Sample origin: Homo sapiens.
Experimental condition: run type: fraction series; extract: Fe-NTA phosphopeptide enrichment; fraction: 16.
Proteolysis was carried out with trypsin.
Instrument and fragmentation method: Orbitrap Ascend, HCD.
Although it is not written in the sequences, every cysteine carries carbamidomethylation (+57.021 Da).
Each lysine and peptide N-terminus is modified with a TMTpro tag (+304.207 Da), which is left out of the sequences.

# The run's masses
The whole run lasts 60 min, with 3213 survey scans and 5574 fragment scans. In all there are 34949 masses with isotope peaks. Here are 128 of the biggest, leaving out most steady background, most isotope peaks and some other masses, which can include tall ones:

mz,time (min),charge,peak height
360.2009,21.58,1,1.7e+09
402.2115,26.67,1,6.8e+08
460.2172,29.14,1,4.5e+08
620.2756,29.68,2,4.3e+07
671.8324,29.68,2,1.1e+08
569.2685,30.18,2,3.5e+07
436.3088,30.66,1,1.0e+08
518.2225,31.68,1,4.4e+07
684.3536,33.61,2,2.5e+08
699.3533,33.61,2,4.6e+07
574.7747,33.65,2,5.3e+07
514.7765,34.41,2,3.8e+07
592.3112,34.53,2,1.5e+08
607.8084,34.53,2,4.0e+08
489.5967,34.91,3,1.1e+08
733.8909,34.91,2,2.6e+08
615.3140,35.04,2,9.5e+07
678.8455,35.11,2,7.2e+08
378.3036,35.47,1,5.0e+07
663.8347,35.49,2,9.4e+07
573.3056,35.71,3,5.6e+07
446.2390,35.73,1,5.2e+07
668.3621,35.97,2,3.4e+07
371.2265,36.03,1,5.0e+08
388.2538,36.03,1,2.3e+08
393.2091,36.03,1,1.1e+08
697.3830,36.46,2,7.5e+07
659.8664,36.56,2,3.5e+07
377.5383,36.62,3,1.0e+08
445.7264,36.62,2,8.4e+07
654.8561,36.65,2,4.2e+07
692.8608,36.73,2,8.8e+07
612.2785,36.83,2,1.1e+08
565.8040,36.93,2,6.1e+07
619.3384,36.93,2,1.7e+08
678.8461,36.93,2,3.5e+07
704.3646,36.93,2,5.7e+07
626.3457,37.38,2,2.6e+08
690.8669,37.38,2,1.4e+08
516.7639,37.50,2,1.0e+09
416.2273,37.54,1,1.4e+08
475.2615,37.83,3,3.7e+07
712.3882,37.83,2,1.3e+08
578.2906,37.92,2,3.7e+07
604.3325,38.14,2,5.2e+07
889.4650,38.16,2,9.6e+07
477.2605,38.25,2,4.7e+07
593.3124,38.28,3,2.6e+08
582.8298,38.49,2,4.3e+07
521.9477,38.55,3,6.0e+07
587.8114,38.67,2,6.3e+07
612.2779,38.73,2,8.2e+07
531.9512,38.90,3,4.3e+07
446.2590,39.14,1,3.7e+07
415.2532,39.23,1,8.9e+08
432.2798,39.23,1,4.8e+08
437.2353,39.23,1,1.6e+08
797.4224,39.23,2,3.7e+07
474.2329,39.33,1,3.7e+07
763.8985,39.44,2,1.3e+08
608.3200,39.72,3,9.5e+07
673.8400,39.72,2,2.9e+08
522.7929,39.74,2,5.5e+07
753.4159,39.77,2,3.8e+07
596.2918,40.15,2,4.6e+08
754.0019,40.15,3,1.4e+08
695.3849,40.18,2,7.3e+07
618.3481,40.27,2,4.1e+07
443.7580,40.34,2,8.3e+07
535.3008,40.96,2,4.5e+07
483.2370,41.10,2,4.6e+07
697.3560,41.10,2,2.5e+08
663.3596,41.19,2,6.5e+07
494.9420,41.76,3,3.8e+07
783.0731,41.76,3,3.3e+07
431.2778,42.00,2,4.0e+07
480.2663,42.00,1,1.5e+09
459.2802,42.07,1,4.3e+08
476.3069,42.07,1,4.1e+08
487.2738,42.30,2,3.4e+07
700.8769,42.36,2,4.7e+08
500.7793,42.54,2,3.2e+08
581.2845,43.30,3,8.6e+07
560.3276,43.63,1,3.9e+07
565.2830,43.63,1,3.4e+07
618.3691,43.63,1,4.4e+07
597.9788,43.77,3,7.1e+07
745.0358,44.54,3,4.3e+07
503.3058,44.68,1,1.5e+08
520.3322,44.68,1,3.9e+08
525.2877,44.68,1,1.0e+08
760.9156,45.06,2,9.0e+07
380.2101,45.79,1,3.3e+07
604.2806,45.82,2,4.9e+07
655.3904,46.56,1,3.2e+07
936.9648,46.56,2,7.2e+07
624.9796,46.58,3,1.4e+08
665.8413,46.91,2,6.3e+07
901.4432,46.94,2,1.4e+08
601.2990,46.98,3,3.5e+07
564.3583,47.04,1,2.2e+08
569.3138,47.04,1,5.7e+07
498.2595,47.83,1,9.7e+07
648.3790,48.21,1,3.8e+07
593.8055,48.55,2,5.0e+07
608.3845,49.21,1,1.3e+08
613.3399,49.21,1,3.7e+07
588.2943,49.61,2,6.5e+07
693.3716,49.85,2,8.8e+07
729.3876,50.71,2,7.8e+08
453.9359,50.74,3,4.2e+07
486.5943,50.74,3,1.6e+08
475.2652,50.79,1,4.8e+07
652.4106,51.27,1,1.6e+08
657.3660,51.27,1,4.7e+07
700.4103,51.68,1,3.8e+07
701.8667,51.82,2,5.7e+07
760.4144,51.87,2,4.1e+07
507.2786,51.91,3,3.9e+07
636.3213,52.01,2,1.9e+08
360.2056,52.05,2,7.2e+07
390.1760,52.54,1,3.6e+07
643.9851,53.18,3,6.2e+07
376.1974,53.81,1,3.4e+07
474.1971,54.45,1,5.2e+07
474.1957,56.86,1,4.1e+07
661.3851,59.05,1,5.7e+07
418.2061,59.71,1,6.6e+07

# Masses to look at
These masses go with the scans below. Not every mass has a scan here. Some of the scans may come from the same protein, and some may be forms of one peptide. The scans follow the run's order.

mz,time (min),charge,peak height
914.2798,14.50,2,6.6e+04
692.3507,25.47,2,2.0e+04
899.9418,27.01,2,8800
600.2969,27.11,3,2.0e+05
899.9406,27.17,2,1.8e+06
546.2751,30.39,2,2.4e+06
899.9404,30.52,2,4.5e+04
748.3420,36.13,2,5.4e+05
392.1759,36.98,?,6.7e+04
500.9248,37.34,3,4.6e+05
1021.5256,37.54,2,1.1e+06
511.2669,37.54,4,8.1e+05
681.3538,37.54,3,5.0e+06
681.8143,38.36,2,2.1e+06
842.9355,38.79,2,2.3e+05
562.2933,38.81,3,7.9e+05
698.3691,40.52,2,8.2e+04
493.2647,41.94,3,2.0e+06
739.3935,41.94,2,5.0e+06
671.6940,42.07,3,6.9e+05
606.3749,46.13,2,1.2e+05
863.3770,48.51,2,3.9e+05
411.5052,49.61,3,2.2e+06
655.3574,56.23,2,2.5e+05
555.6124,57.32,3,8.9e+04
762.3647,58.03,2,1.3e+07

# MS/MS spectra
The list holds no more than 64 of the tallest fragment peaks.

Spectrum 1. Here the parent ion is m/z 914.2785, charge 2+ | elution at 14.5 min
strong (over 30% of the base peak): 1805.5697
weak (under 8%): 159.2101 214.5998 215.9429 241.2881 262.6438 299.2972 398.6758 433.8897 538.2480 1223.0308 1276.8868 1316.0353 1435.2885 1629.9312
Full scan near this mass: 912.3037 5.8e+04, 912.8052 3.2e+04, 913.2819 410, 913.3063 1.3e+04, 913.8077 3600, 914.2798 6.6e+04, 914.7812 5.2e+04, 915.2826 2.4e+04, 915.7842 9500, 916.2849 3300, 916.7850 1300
Labelled peaks: no ion series assigned
Matches: unknown

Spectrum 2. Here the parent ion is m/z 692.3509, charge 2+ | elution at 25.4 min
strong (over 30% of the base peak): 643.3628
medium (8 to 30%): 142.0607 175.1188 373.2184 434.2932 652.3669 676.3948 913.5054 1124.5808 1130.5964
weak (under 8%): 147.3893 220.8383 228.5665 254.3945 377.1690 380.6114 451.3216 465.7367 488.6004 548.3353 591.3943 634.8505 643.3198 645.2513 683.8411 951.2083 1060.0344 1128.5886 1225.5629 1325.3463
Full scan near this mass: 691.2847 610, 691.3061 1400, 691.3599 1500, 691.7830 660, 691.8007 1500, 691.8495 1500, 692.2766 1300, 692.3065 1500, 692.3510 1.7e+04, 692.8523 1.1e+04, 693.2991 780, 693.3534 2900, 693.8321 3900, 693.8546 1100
Labelled peaks: no ion series assigned
Matches: no reliable match

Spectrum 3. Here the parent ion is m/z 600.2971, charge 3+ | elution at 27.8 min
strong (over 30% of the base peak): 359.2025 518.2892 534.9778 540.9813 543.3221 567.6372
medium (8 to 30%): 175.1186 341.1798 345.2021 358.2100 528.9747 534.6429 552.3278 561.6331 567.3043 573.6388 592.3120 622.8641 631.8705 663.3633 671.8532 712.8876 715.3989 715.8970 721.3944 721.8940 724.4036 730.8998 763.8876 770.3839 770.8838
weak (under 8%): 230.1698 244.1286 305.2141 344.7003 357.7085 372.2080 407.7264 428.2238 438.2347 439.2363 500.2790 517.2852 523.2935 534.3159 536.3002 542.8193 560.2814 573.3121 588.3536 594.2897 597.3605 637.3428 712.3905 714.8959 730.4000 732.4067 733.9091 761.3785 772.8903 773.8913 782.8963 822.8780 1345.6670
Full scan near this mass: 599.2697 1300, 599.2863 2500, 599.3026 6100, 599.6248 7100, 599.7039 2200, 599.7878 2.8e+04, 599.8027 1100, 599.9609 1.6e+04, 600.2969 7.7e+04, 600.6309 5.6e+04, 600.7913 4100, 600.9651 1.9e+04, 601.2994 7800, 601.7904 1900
Labelled peaks: 175.1186: y1; 305.2141: whole tag; 359.2025: y3; 428.2238: y4-H3PO4; 518.2892: b3-H3PO4; 543.3221: y7-H3PO4(2+); 567.6372: parent-H3PO4(3+); 573.3121: b5(2+); 588.3536: b6-H3PO4(2+); 592.3120: y7(2+); 594.2897: parent-H2O(3+); 637.3428: b6(2+); 671.8532: b7-H3PO4(2+); 763.8876: b9-H3PO4(2+)
Matches:
  GSS(ph)PKQS(ph)PSR (90%)
  GS(ph)SPKQS(ph)PSR (5%)
Localization is not certain.

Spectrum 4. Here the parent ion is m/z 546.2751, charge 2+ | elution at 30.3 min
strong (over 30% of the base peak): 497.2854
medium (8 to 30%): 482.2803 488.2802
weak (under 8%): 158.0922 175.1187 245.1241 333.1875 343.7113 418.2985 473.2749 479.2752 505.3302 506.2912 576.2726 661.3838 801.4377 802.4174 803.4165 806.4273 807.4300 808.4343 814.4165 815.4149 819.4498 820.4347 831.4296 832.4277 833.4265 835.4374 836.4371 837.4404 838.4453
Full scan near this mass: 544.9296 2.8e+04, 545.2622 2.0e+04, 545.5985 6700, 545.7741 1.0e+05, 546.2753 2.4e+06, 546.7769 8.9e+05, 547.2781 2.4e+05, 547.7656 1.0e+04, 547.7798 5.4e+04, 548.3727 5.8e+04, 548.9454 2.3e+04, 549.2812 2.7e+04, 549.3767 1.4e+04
Labelled peaks: 158.0922: y1-NH3; 175.1187: y1; 245.1241: y2-NH3; 333.1875: y3; 418.2985: b1; 497.2854: parent-H3PO4(2+); 505.3302: b2; 576.2726: y6-H3PO4; 661.3838: b4-H3PO4; 819.4498: b6-H3PO4
Matches:
  LSSS(ph)ASR (45%)
  LSS(ph)SASR (40%)
  LS(ph)SSASR (15%)
Localization is not certain.

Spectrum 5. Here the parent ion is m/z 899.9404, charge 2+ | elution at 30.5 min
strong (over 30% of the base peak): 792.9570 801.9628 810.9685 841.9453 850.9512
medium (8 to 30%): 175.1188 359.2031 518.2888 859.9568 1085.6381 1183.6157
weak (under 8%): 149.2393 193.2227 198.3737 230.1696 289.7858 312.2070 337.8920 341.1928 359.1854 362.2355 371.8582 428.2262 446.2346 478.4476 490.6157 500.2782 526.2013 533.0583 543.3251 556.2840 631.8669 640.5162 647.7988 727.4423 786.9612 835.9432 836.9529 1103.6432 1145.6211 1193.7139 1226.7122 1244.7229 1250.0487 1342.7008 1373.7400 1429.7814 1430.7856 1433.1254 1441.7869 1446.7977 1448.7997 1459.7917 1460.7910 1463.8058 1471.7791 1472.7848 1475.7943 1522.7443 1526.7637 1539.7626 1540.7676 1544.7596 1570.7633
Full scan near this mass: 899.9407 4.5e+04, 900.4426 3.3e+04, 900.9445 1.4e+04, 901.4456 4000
Labelled peaks: 175.1188: y1; 341.1928: y3-H2O; 359.2031: y3; 362.2355: b1; 428.2262: y4-H3PO4; 518.2888: b3-H3PO4; 526.2013: y4; 543.3251: y7-H3PO4(2+); 556.2840: y5-H3PO4; 850.9512: parent-H3PO4(2+); 1085.6381: y7-H3PO4; 1145.6211: b5; 1183.6157: y7; 1342.7008: b7-H3PO4
Matches:
  GSS(ph)PKQS(ph)PSR (90%)
  GS(ph)SPKQS(ph)PSR (5%)
Localization is not certain.

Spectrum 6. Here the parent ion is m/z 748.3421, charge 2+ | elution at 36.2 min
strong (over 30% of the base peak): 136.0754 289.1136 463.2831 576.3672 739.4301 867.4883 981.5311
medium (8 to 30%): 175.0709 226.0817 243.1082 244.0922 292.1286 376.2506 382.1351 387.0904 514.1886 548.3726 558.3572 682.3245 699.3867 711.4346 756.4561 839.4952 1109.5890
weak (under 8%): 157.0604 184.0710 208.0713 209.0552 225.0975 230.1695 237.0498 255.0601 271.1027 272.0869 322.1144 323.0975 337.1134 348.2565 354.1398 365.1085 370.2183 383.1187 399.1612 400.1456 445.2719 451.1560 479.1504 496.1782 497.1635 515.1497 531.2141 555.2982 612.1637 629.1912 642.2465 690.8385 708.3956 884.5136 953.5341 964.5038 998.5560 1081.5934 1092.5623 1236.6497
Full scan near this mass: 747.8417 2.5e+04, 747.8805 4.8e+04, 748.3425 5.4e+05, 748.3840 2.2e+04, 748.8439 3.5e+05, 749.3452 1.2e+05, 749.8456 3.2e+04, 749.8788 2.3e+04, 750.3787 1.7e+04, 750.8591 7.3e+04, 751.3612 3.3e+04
Labelled peaks: 136.0754: imm(Y); 175.0709: y2-H3PO4; 243.1082: internal QN; 289.1136: y3-H3PO4; 292.1286: internal YQ; 348.2565: a1; 376.2506: b1; 387.0904: y3; 445.2719: b2-H2O; 463.2831: b2; 515.1497: y4; 531.2141: y5-H3PO4; 548.3726: a3; 558.3572: b3-H2O; 576.3672: b3; 612.1637: y5-NH3; 629.1912: y5; 711.4346: a4; 739.4301: b4; 839.4952: a5; 867.4883: b5; 953.5341: a6; 964.5038: b6-NH3; 981.5311: b6; 1081.5934: a7; 1092.5623: b7-NH3; 1109.5890: b7
Matches:
  ASIYQNQNS(ph)S (80%)
  ASIYQNQNSS(ph) (20%)
Localization is not certain.

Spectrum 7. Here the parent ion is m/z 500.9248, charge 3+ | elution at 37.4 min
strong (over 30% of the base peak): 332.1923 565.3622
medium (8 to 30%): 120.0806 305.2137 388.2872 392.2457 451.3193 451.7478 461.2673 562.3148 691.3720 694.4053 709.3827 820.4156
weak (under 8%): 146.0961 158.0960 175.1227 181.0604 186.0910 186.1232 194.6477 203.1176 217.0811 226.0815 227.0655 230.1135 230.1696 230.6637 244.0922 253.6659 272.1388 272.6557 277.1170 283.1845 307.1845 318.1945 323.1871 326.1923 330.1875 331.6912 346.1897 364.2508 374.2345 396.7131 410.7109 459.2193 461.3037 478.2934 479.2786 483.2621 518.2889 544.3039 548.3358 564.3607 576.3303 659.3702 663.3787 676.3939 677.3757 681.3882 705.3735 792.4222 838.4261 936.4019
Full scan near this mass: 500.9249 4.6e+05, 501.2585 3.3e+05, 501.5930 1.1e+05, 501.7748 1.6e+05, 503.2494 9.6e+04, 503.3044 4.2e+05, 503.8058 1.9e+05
Labelled peaks: 120.0806: imm(F); 283.1845: y2(2+); 305.2137: whole tag; 364.2508: a1; 392.2457: b1; 451.3193: y1; 461.2673: b2-H2O; 479.2786: b2; 548.3358: y2-NH3; 562.3148: b3-H3PO4; 565.3622: y2; 676.3939: y3-H2O; 677.3757: y3-NH3; 694.4053: y3; 709.3827: b4-H3PO4; 838.4261: b5-H3PO4; 936.4019: b5
Matches:
  SST(ph)FENK (80%)
  SS(ph)TFENK (20%)
Localization is not certain.

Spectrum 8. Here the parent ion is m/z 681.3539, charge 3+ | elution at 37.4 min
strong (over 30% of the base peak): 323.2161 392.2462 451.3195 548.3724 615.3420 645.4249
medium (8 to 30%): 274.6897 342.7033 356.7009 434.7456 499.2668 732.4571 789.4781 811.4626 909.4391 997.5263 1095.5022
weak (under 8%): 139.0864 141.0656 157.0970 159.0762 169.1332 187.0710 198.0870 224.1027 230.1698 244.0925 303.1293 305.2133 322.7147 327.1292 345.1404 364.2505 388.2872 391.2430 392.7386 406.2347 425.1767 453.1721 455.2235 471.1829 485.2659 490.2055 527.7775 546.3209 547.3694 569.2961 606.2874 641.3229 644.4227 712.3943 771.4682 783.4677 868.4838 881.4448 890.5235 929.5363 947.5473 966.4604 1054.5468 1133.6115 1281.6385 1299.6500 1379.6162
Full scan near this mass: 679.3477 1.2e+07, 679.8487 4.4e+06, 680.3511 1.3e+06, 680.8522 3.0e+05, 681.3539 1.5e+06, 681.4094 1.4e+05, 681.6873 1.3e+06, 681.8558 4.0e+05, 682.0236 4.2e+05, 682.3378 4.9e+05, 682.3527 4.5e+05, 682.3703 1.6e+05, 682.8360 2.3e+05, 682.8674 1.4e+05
Labelled peaks: 141.0656: internal GT-H2O; 157.0970: internal VG; 159.0762: internal GT; 187.0710: internal GE; 244.0925: internal GEG; 274.6897: y2(2+); 303.1293: internal GTGS; 305.2133: whole tag; 323.2161: y3(2+); 345.1404: internal GEGT; 364.2505: a1; 392.2462: b1; 451.3195: y1; 546.3209: b3; 548.3724: y2; 615.3420: b4-H3PO4; 645.4249: y3; 712.3943: b5-H3PO4; 732.4571: y4; 771.4682: y5-H2O; 789.4781: y5; 811.4626: b6-H3PO4; 868.4838: b7-H3PO4; 881.4448: a6; 890.5235: y6; 909.4391: b6; 929.5363: y7-H2O; 947.5473: y7; 966.4604: b7; 997.5263: b8-H3PO4; 1054.5468: b9-H3PO4; 1095.5022: b8; 1133.6115: y9; 1299.6500: b12-H3PO4; 1379.6162: b12-H2O
Matches:
  SPGS(ph)PVGEGTGSPPK (99%)

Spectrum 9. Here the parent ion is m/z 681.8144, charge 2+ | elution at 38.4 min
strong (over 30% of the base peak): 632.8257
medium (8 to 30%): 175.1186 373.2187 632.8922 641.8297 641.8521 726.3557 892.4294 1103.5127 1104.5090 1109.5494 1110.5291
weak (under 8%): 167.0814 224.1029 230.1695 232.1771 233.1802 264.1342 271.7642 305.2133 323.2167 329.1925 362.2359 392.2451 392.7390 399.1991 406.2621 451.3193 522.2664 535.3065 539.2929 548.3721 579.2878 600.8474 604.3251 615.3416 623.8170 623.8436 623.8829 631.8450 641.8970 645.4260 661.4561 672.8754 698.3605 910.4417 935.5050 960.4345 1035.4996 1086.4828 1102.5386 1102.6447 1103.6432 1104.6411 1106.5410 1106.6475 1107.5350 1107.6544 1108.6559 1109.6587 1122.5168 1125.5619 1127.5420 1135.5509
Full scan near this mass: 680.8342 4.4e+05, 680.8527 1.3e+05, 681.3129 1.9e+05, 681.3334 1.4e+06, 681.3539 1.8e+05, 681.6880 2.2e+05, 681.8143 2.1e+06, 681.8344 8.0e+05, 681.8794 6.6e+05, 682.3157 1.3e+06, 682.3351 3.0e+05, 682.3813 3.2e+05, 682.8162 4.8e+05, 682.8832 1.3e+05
Labelled peaks: 175.1186: y1; 305.2133: whole tag; 362.2359: b1; 373.2187: y3; 522.2664: b2; 539.2929: y5-H3PO4; 579.2878: b3; 632.8257: parent-H3PO4(2+); 698.3605: a4; 726.3557: b4; 892.4294: b6-H3PO4
Matches:
  GCGFPS(ph)PTR (98%)

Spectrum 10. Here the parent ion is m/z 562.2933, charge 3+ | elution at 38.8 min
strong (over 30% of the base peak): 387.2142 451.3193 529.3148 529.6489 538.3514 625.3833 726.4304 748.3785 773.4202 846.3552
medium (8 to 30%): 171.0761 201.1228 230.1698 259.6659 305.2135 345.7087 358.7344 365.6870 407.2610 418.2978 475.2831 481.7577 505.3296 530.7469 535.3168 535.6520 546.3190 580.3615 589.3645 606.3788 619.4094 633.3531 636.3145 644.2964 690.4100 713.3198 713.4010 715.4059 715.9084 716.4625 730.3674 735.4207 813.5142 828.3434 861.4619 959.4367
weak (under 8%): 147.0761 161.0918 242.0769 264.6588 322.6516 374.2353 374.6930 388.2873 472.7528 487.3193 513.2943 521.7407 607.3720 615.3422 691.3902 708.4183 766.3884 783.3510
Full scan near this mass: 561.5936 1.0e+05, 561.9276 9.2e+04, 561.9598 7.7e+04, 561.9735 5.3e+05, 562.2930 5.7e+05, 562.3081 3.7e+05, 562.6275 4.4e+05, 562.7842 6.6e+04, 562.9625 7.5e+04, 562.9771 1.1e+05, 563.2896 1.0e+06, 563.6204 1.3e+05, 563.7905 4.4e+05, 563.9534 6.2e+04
Labelled peaks: 305.2135: whole tag; 451.3193: y1; 475.2831: b2-H3PO4; 538.3514: y2; 546.3190: b3-H3PO4; 607.3720: y3-H2O; 625.3833: y3; 633.3531: b4-H3PO4; 644.2964: b3; 708.4183: y4-H2O; 713.3198: b4-H2O; 726.4304: y4; 748.3785: b5-H3PO4; 828.3434: b5-H2O; 846.3552: b5; 861.4619: b6-H3PO4; 959.4367: b6
Matches:
  S(ph)TASDLTSSK (90%)
  ST(ph)ASDLTSSK (10%)
Localization is not certain.

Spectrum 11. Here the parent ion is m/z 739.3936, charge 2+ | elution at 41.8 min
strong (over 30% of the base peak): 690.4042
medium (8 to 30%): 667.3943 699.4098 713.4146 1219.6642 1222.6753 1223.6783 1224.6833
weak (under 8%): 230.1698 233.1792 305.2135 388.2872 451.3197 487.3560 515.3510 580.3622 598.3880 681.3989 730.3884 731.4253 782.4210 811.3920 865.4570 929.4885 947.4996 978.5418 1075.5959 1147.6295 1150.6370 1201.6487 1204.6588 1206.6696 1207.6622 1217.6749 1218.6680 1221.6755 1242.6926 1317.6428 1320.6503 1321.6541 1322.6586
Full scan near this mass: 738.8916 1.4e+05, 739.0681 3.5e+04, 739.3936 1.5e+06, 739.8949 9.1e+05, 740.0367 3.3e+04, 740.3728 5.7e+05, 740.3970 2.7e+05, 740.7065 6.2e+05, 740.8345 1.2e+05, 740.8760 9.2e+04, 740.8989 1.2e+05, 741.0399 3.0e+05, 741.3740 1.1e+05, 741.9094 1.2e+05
Labelled peaks: 305.2135: whole tag; 451.3197: y1; 487.3560: a2; 515.3510: b2; 580.3622: y2; 598.3880: b3-H3PO4; 667.3943: y3; 690.4042: parent-H3PO4(2+); 713.4146: b4-H3PO4; 730.3884: parent-H2O(2+); 782.4210: y4; 811.3920: b4; 865.4570: y5-H3PO4; 929.4885: b6-H3PO4; 978.5418: y6-H3PO4
Matches:
  PLT(ph)DSEK (90%)

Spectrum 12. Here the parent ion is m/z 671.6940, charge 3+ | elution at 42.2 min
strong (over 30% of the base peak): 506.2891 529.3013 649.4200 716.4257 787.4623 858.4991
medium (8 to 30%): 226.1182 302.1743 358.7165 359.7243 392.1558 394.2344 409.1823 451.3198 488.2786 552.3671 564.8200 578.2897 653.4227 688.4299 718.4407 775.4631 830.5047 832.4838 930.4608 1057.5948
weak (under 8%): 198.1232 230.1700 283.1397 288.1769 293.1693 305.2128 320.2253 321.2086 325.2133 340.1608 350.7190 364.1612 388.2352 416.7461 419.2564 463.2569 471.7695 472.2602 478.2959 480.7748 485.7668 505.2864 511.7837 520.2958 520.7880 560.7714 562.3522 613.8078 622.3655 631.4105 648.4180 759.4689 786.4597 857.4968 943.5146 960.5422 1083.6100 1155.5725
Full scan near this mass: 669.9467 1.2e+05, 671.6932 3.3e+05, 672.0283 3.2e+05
Labelled peaks: 198.1232: internal PQ-CO; 226.1182: internal PQ; 283.1397: internal PQG; 305.2128: whole tag; 325.2133: y3(2+); 340.1608: internal PQGG; 359.7243: y4-H3PO4(2+); 388.2352: y5-H3PO4(2+); 416.7461: y6-H3PO4(2+); 419.2564: b2; 451.3198: y1; 478.2959: a3; 480.7748: y7-H3PO4(2+); 488.2786: b3-H2O; 506.2891: b3; 529.3013: y8-H3PO4(2+); 552.3671: y2; 564.8200: y9-H3PO4(2+); 578.2897: y8(2+); 613.8078: y9(2+); 631.4105: y3-H2O; 649.4200: y3; 688.4299: a5; 716.4257: b5; 718.4407: y4-H3PO4; 759.4689: a6; 775.4631: y5-H3PO4; 787.4623: b6; 830.5047: a7; 832.4838: y6-H3PO4; 858.4991: b7; 930.4608: y6; 960.5422: y7-H3PO4; 1057.5948: y8-H3PO4; 1083.6100: b9; 1155.5725: y8
Matches:
  GGSPLAAPQGGS(ph)PTK (99%)

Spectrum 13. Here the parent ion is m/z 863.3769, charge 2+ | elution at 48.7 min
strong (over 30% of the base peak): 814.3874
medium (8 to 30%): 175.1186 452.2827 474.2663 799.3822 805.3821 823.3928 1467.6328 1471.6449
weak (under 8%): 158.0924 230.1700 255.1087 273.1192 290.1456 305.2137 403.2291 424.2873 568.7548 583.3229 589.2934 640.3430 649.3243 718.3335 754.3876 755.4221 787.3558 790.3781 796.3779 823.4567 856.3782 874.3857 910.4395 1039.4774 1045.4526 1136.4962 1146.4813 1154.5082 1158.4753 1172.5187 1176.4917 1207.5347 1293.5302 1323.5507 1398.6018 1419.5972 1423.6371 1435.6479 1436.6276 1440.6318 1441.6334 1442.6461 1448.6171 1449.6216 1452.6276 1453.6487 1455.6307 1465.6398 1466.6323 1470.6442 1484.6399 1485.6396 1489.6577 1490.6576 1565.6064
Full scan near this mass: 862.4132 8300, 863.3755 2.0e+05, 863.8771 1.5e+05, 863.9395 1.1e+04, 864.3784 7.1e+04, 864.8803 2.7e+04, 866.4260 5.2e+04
Labelled peaks: 158.0924: y1-NH3; 175.1186: y1; 273.1192: y2-NH3; 290.1456: y2; 305.2137: whole tag; 403.2291: y3; 424.2873: a1; 452.2827: b1; 474.2663: y4; 583.3229: b2; 589.2934: y5; 640.3430: b3; 718.3335: y6; 754.3876: b4; 787.3558: y7-H3PO4; 814.3874: parent-H3PO4(2+); 874.3857: y8-H3PO4; 910.4395: b6-H3PO4; 1039.4774: b7-H3PO4; 1045.4526: y10-H3PO4; 1154.5082: b8-H3PO4; 1176.4917: y11-H3PO4; 1453.6487: b11-H3PO4
Matches:
  FMGNSS(ph)EDALDR (60%)
  FMGNS(ph)SEDALDR (35%)
Localization is not certain.

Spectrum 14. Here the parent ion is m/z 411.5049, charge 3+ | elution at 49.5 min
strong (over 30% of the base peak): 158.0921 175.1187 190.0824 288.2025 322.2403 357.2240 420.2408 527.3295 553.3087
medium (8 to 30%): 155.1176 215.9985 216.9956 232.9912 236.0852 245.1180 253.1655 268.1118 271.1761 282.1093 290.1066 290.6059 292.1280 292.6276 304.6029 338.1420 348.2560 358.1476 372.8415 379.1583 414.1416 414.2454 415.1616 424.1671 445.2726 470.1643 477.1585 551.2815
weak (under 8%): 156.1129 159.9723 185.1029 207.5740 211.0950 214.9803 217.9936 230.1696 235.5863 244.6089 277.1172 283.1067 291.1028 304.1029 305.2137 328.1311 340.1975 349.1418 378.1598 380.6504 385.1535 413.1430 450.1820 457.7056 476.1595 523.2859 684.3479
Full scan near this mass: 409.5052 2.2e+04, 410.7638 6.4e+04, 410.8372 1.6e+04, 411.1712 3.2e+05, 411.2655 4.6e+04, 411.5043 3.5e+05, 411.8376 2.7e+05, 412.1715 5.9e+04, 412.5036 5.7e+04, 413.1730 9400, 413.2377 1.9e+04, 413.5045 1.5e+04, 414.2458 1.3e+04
Labelled peaks: no ion series assigned
Matches: none found

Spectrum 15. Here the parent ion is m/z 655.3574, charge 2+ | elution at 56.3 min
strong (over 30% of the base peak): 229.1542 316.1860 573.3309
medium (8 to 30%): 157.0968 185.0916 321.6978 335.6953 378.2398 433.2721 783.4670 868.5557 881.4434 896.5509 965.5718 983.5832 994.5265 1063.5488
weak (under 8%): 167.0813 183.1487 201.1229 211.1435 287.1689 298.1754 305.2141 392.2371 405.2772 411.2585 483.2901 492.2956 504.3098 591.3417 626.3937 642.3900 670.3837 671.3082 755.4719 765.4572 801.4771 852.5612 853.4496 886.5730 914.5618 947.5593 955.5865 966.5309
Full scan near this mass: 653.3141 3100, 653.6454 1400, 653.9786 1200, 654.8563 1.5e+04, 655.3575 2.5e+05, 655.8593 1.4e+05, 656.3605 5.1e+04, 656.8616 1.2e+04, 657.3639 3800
Labelled peaks: 157.0968: internal SP-CO; 167.0813: internal SP-H2O; 185.0916: internal SP; 201.1229: internal IS; 211.1435: y2-H2O; 229.1542: y2; 298.1754: y3-H2O; 305.2141: whole tag; 316.1860: y3; 405.2772: a1; 411.2585: y4-H2O; 433.2721: b1; 504.3098: b2; 573.3309: b3-H3PO4; 670.3837: b4-H3PO4; 671.3082: b3; 783.4670: b5-H3PO4; 853.4496: a5; 881.4434: b5; 896.5509: b6-H3PO4; 966.5309: a6; 983.5832: b7-H3PO4; 994.5265: b6; 1063.5488: b7-H2O
Matches:
  QAS(ph)PLISPL (99%)

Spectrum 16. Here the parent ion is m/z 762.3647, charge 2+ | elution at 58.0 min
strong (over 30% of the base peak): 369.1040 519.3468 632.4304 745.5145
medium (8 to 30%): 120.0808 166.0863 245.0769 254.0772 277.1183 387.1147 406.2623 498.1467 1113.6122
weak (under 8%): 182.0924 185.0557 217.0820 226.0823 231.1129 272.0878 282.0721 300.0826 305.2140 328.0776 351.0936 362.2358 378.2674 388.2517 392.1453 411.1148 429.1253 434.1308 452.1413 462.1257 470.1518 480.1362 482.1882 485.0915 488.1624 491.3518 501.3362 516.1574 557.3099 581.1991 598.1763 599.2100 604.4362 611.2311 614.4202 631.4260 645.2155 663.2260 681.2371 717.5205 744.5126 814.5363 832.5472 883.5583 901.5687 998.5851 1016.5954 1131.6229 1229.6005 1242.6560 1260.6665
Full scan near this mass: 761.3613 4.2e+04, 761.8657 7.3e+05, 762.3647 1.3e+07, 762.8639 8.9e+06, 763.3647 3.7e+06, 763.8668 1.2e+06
Labelled peaks: 120.0808: imm(F); 166.0863: y1; 217.0820: internal DE-CO; 245.0769: internal DE; 277.1183: y2-H2O; 305.2140: whole tag; 378.2674: a1; 392.1453: y3-H2O; 406.2623: b1; 485.0915: internal SS(ph)DD; 491.3518: a2; 501.3362: b2-H2O; 519.3468: b2; 604.4362: a3; 614.4202: b3-H2O; 632.4304: b3; 681.2371: y6-H3PO4; 717.5205: a4; 745.5145: b4; 814.5363: b5-H2O; 832.5472: b5; 901.5687: b6-H3PO4; 1016.5954: b7-H3PO4; 1131.6229: b8-H3PO4; 1229.6005: b8; 1260.6665: b9-H3PO4
Matches:
  TLLLSS(ph)DDEF (98%)

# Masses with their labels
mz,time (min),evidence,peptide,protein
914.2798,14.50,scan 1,no label,-
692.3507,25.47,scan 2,no label,-
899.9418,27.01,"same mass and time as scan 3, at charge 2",GSS(ph)PKQS(ph)PSR (site uncertain),CTNND2
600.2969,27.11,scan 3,GSS(ph)PKQS(ph)PSR (site uncertain),CTNND2
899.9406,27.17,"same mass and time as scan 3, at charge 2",GSS(ph)PKQS(ph)PSR (site uncertain),CTNND2
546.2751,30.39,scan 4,LSSS(ph)ASR (site uncertain),YTHDC1
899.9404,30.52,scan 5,GSS(ph)PKQS(ph)PSR (site uncertain),CTNND2
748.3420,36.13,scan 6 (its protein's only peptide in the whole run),ASIYQNQNS(ph)S (site uncertain),DPF2 (rests on one peptide)
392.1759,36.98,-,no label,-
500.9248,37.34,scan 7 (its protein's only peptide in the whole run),SST(ph)FENK (site uncertain),MAST4 (rests on one peptide)
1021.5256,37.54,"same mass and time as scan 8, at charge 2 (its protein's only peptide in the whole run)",SPGS(ph)PVGEGTGSPPK,ADD1 (rests on one peptide)
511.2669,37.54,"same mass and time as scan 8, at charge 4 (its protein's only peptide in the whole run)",SPGS(ph)PVGEGTGSPPK,ADD1 (rests on one peptide)
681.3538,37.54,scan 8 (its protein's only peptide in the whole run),SPGS(ph)PVGEGTGSPPK,ADD1 (rests on one peptide)
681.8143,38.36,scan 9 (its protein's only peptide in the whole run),GCGFPS(ph)PTR,ARHGAP31 (rests on one peptide)
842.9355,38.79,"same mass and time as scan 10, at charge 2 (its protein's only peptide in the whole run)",S(ph)TASDLTSSK (site uncertain),PLEKHM2 (rests on one peptide)
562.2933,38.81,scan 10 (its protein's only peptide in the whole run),S(ph)TASDLTSSK (site uncertain),PLEKHM2 (rests on one peptide)
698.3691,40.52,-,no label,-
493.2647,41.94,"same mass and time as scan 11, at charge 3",PLT(ph)DSEK,-
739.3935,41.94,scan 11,PLT(ph)DSEK,-
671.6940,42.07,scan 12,GGSPLAAPQGGS(ph)PTK,CTNND2
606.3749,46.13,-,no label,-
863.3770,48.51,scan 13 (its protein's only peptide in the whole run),FMGNSS(ph)EDALDR (site uncertain),SLC9A6 (rests on one peptide)
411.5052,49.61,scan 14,no label,-
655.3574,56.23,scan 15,QAS(ph)PLISPL,FARP1
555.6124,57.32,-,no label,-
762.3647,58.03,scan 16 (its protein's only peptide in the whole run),TLLLSS(ph)DDEF,TMEM184B (rests on one peptide)

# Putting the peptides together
- Scans 3, 5 and 12: 2 peptides of Catenin delta-2 (CTNND2, Q9UQB3). These scans cover residues 265-279 and 297-306 of its 1225 residues.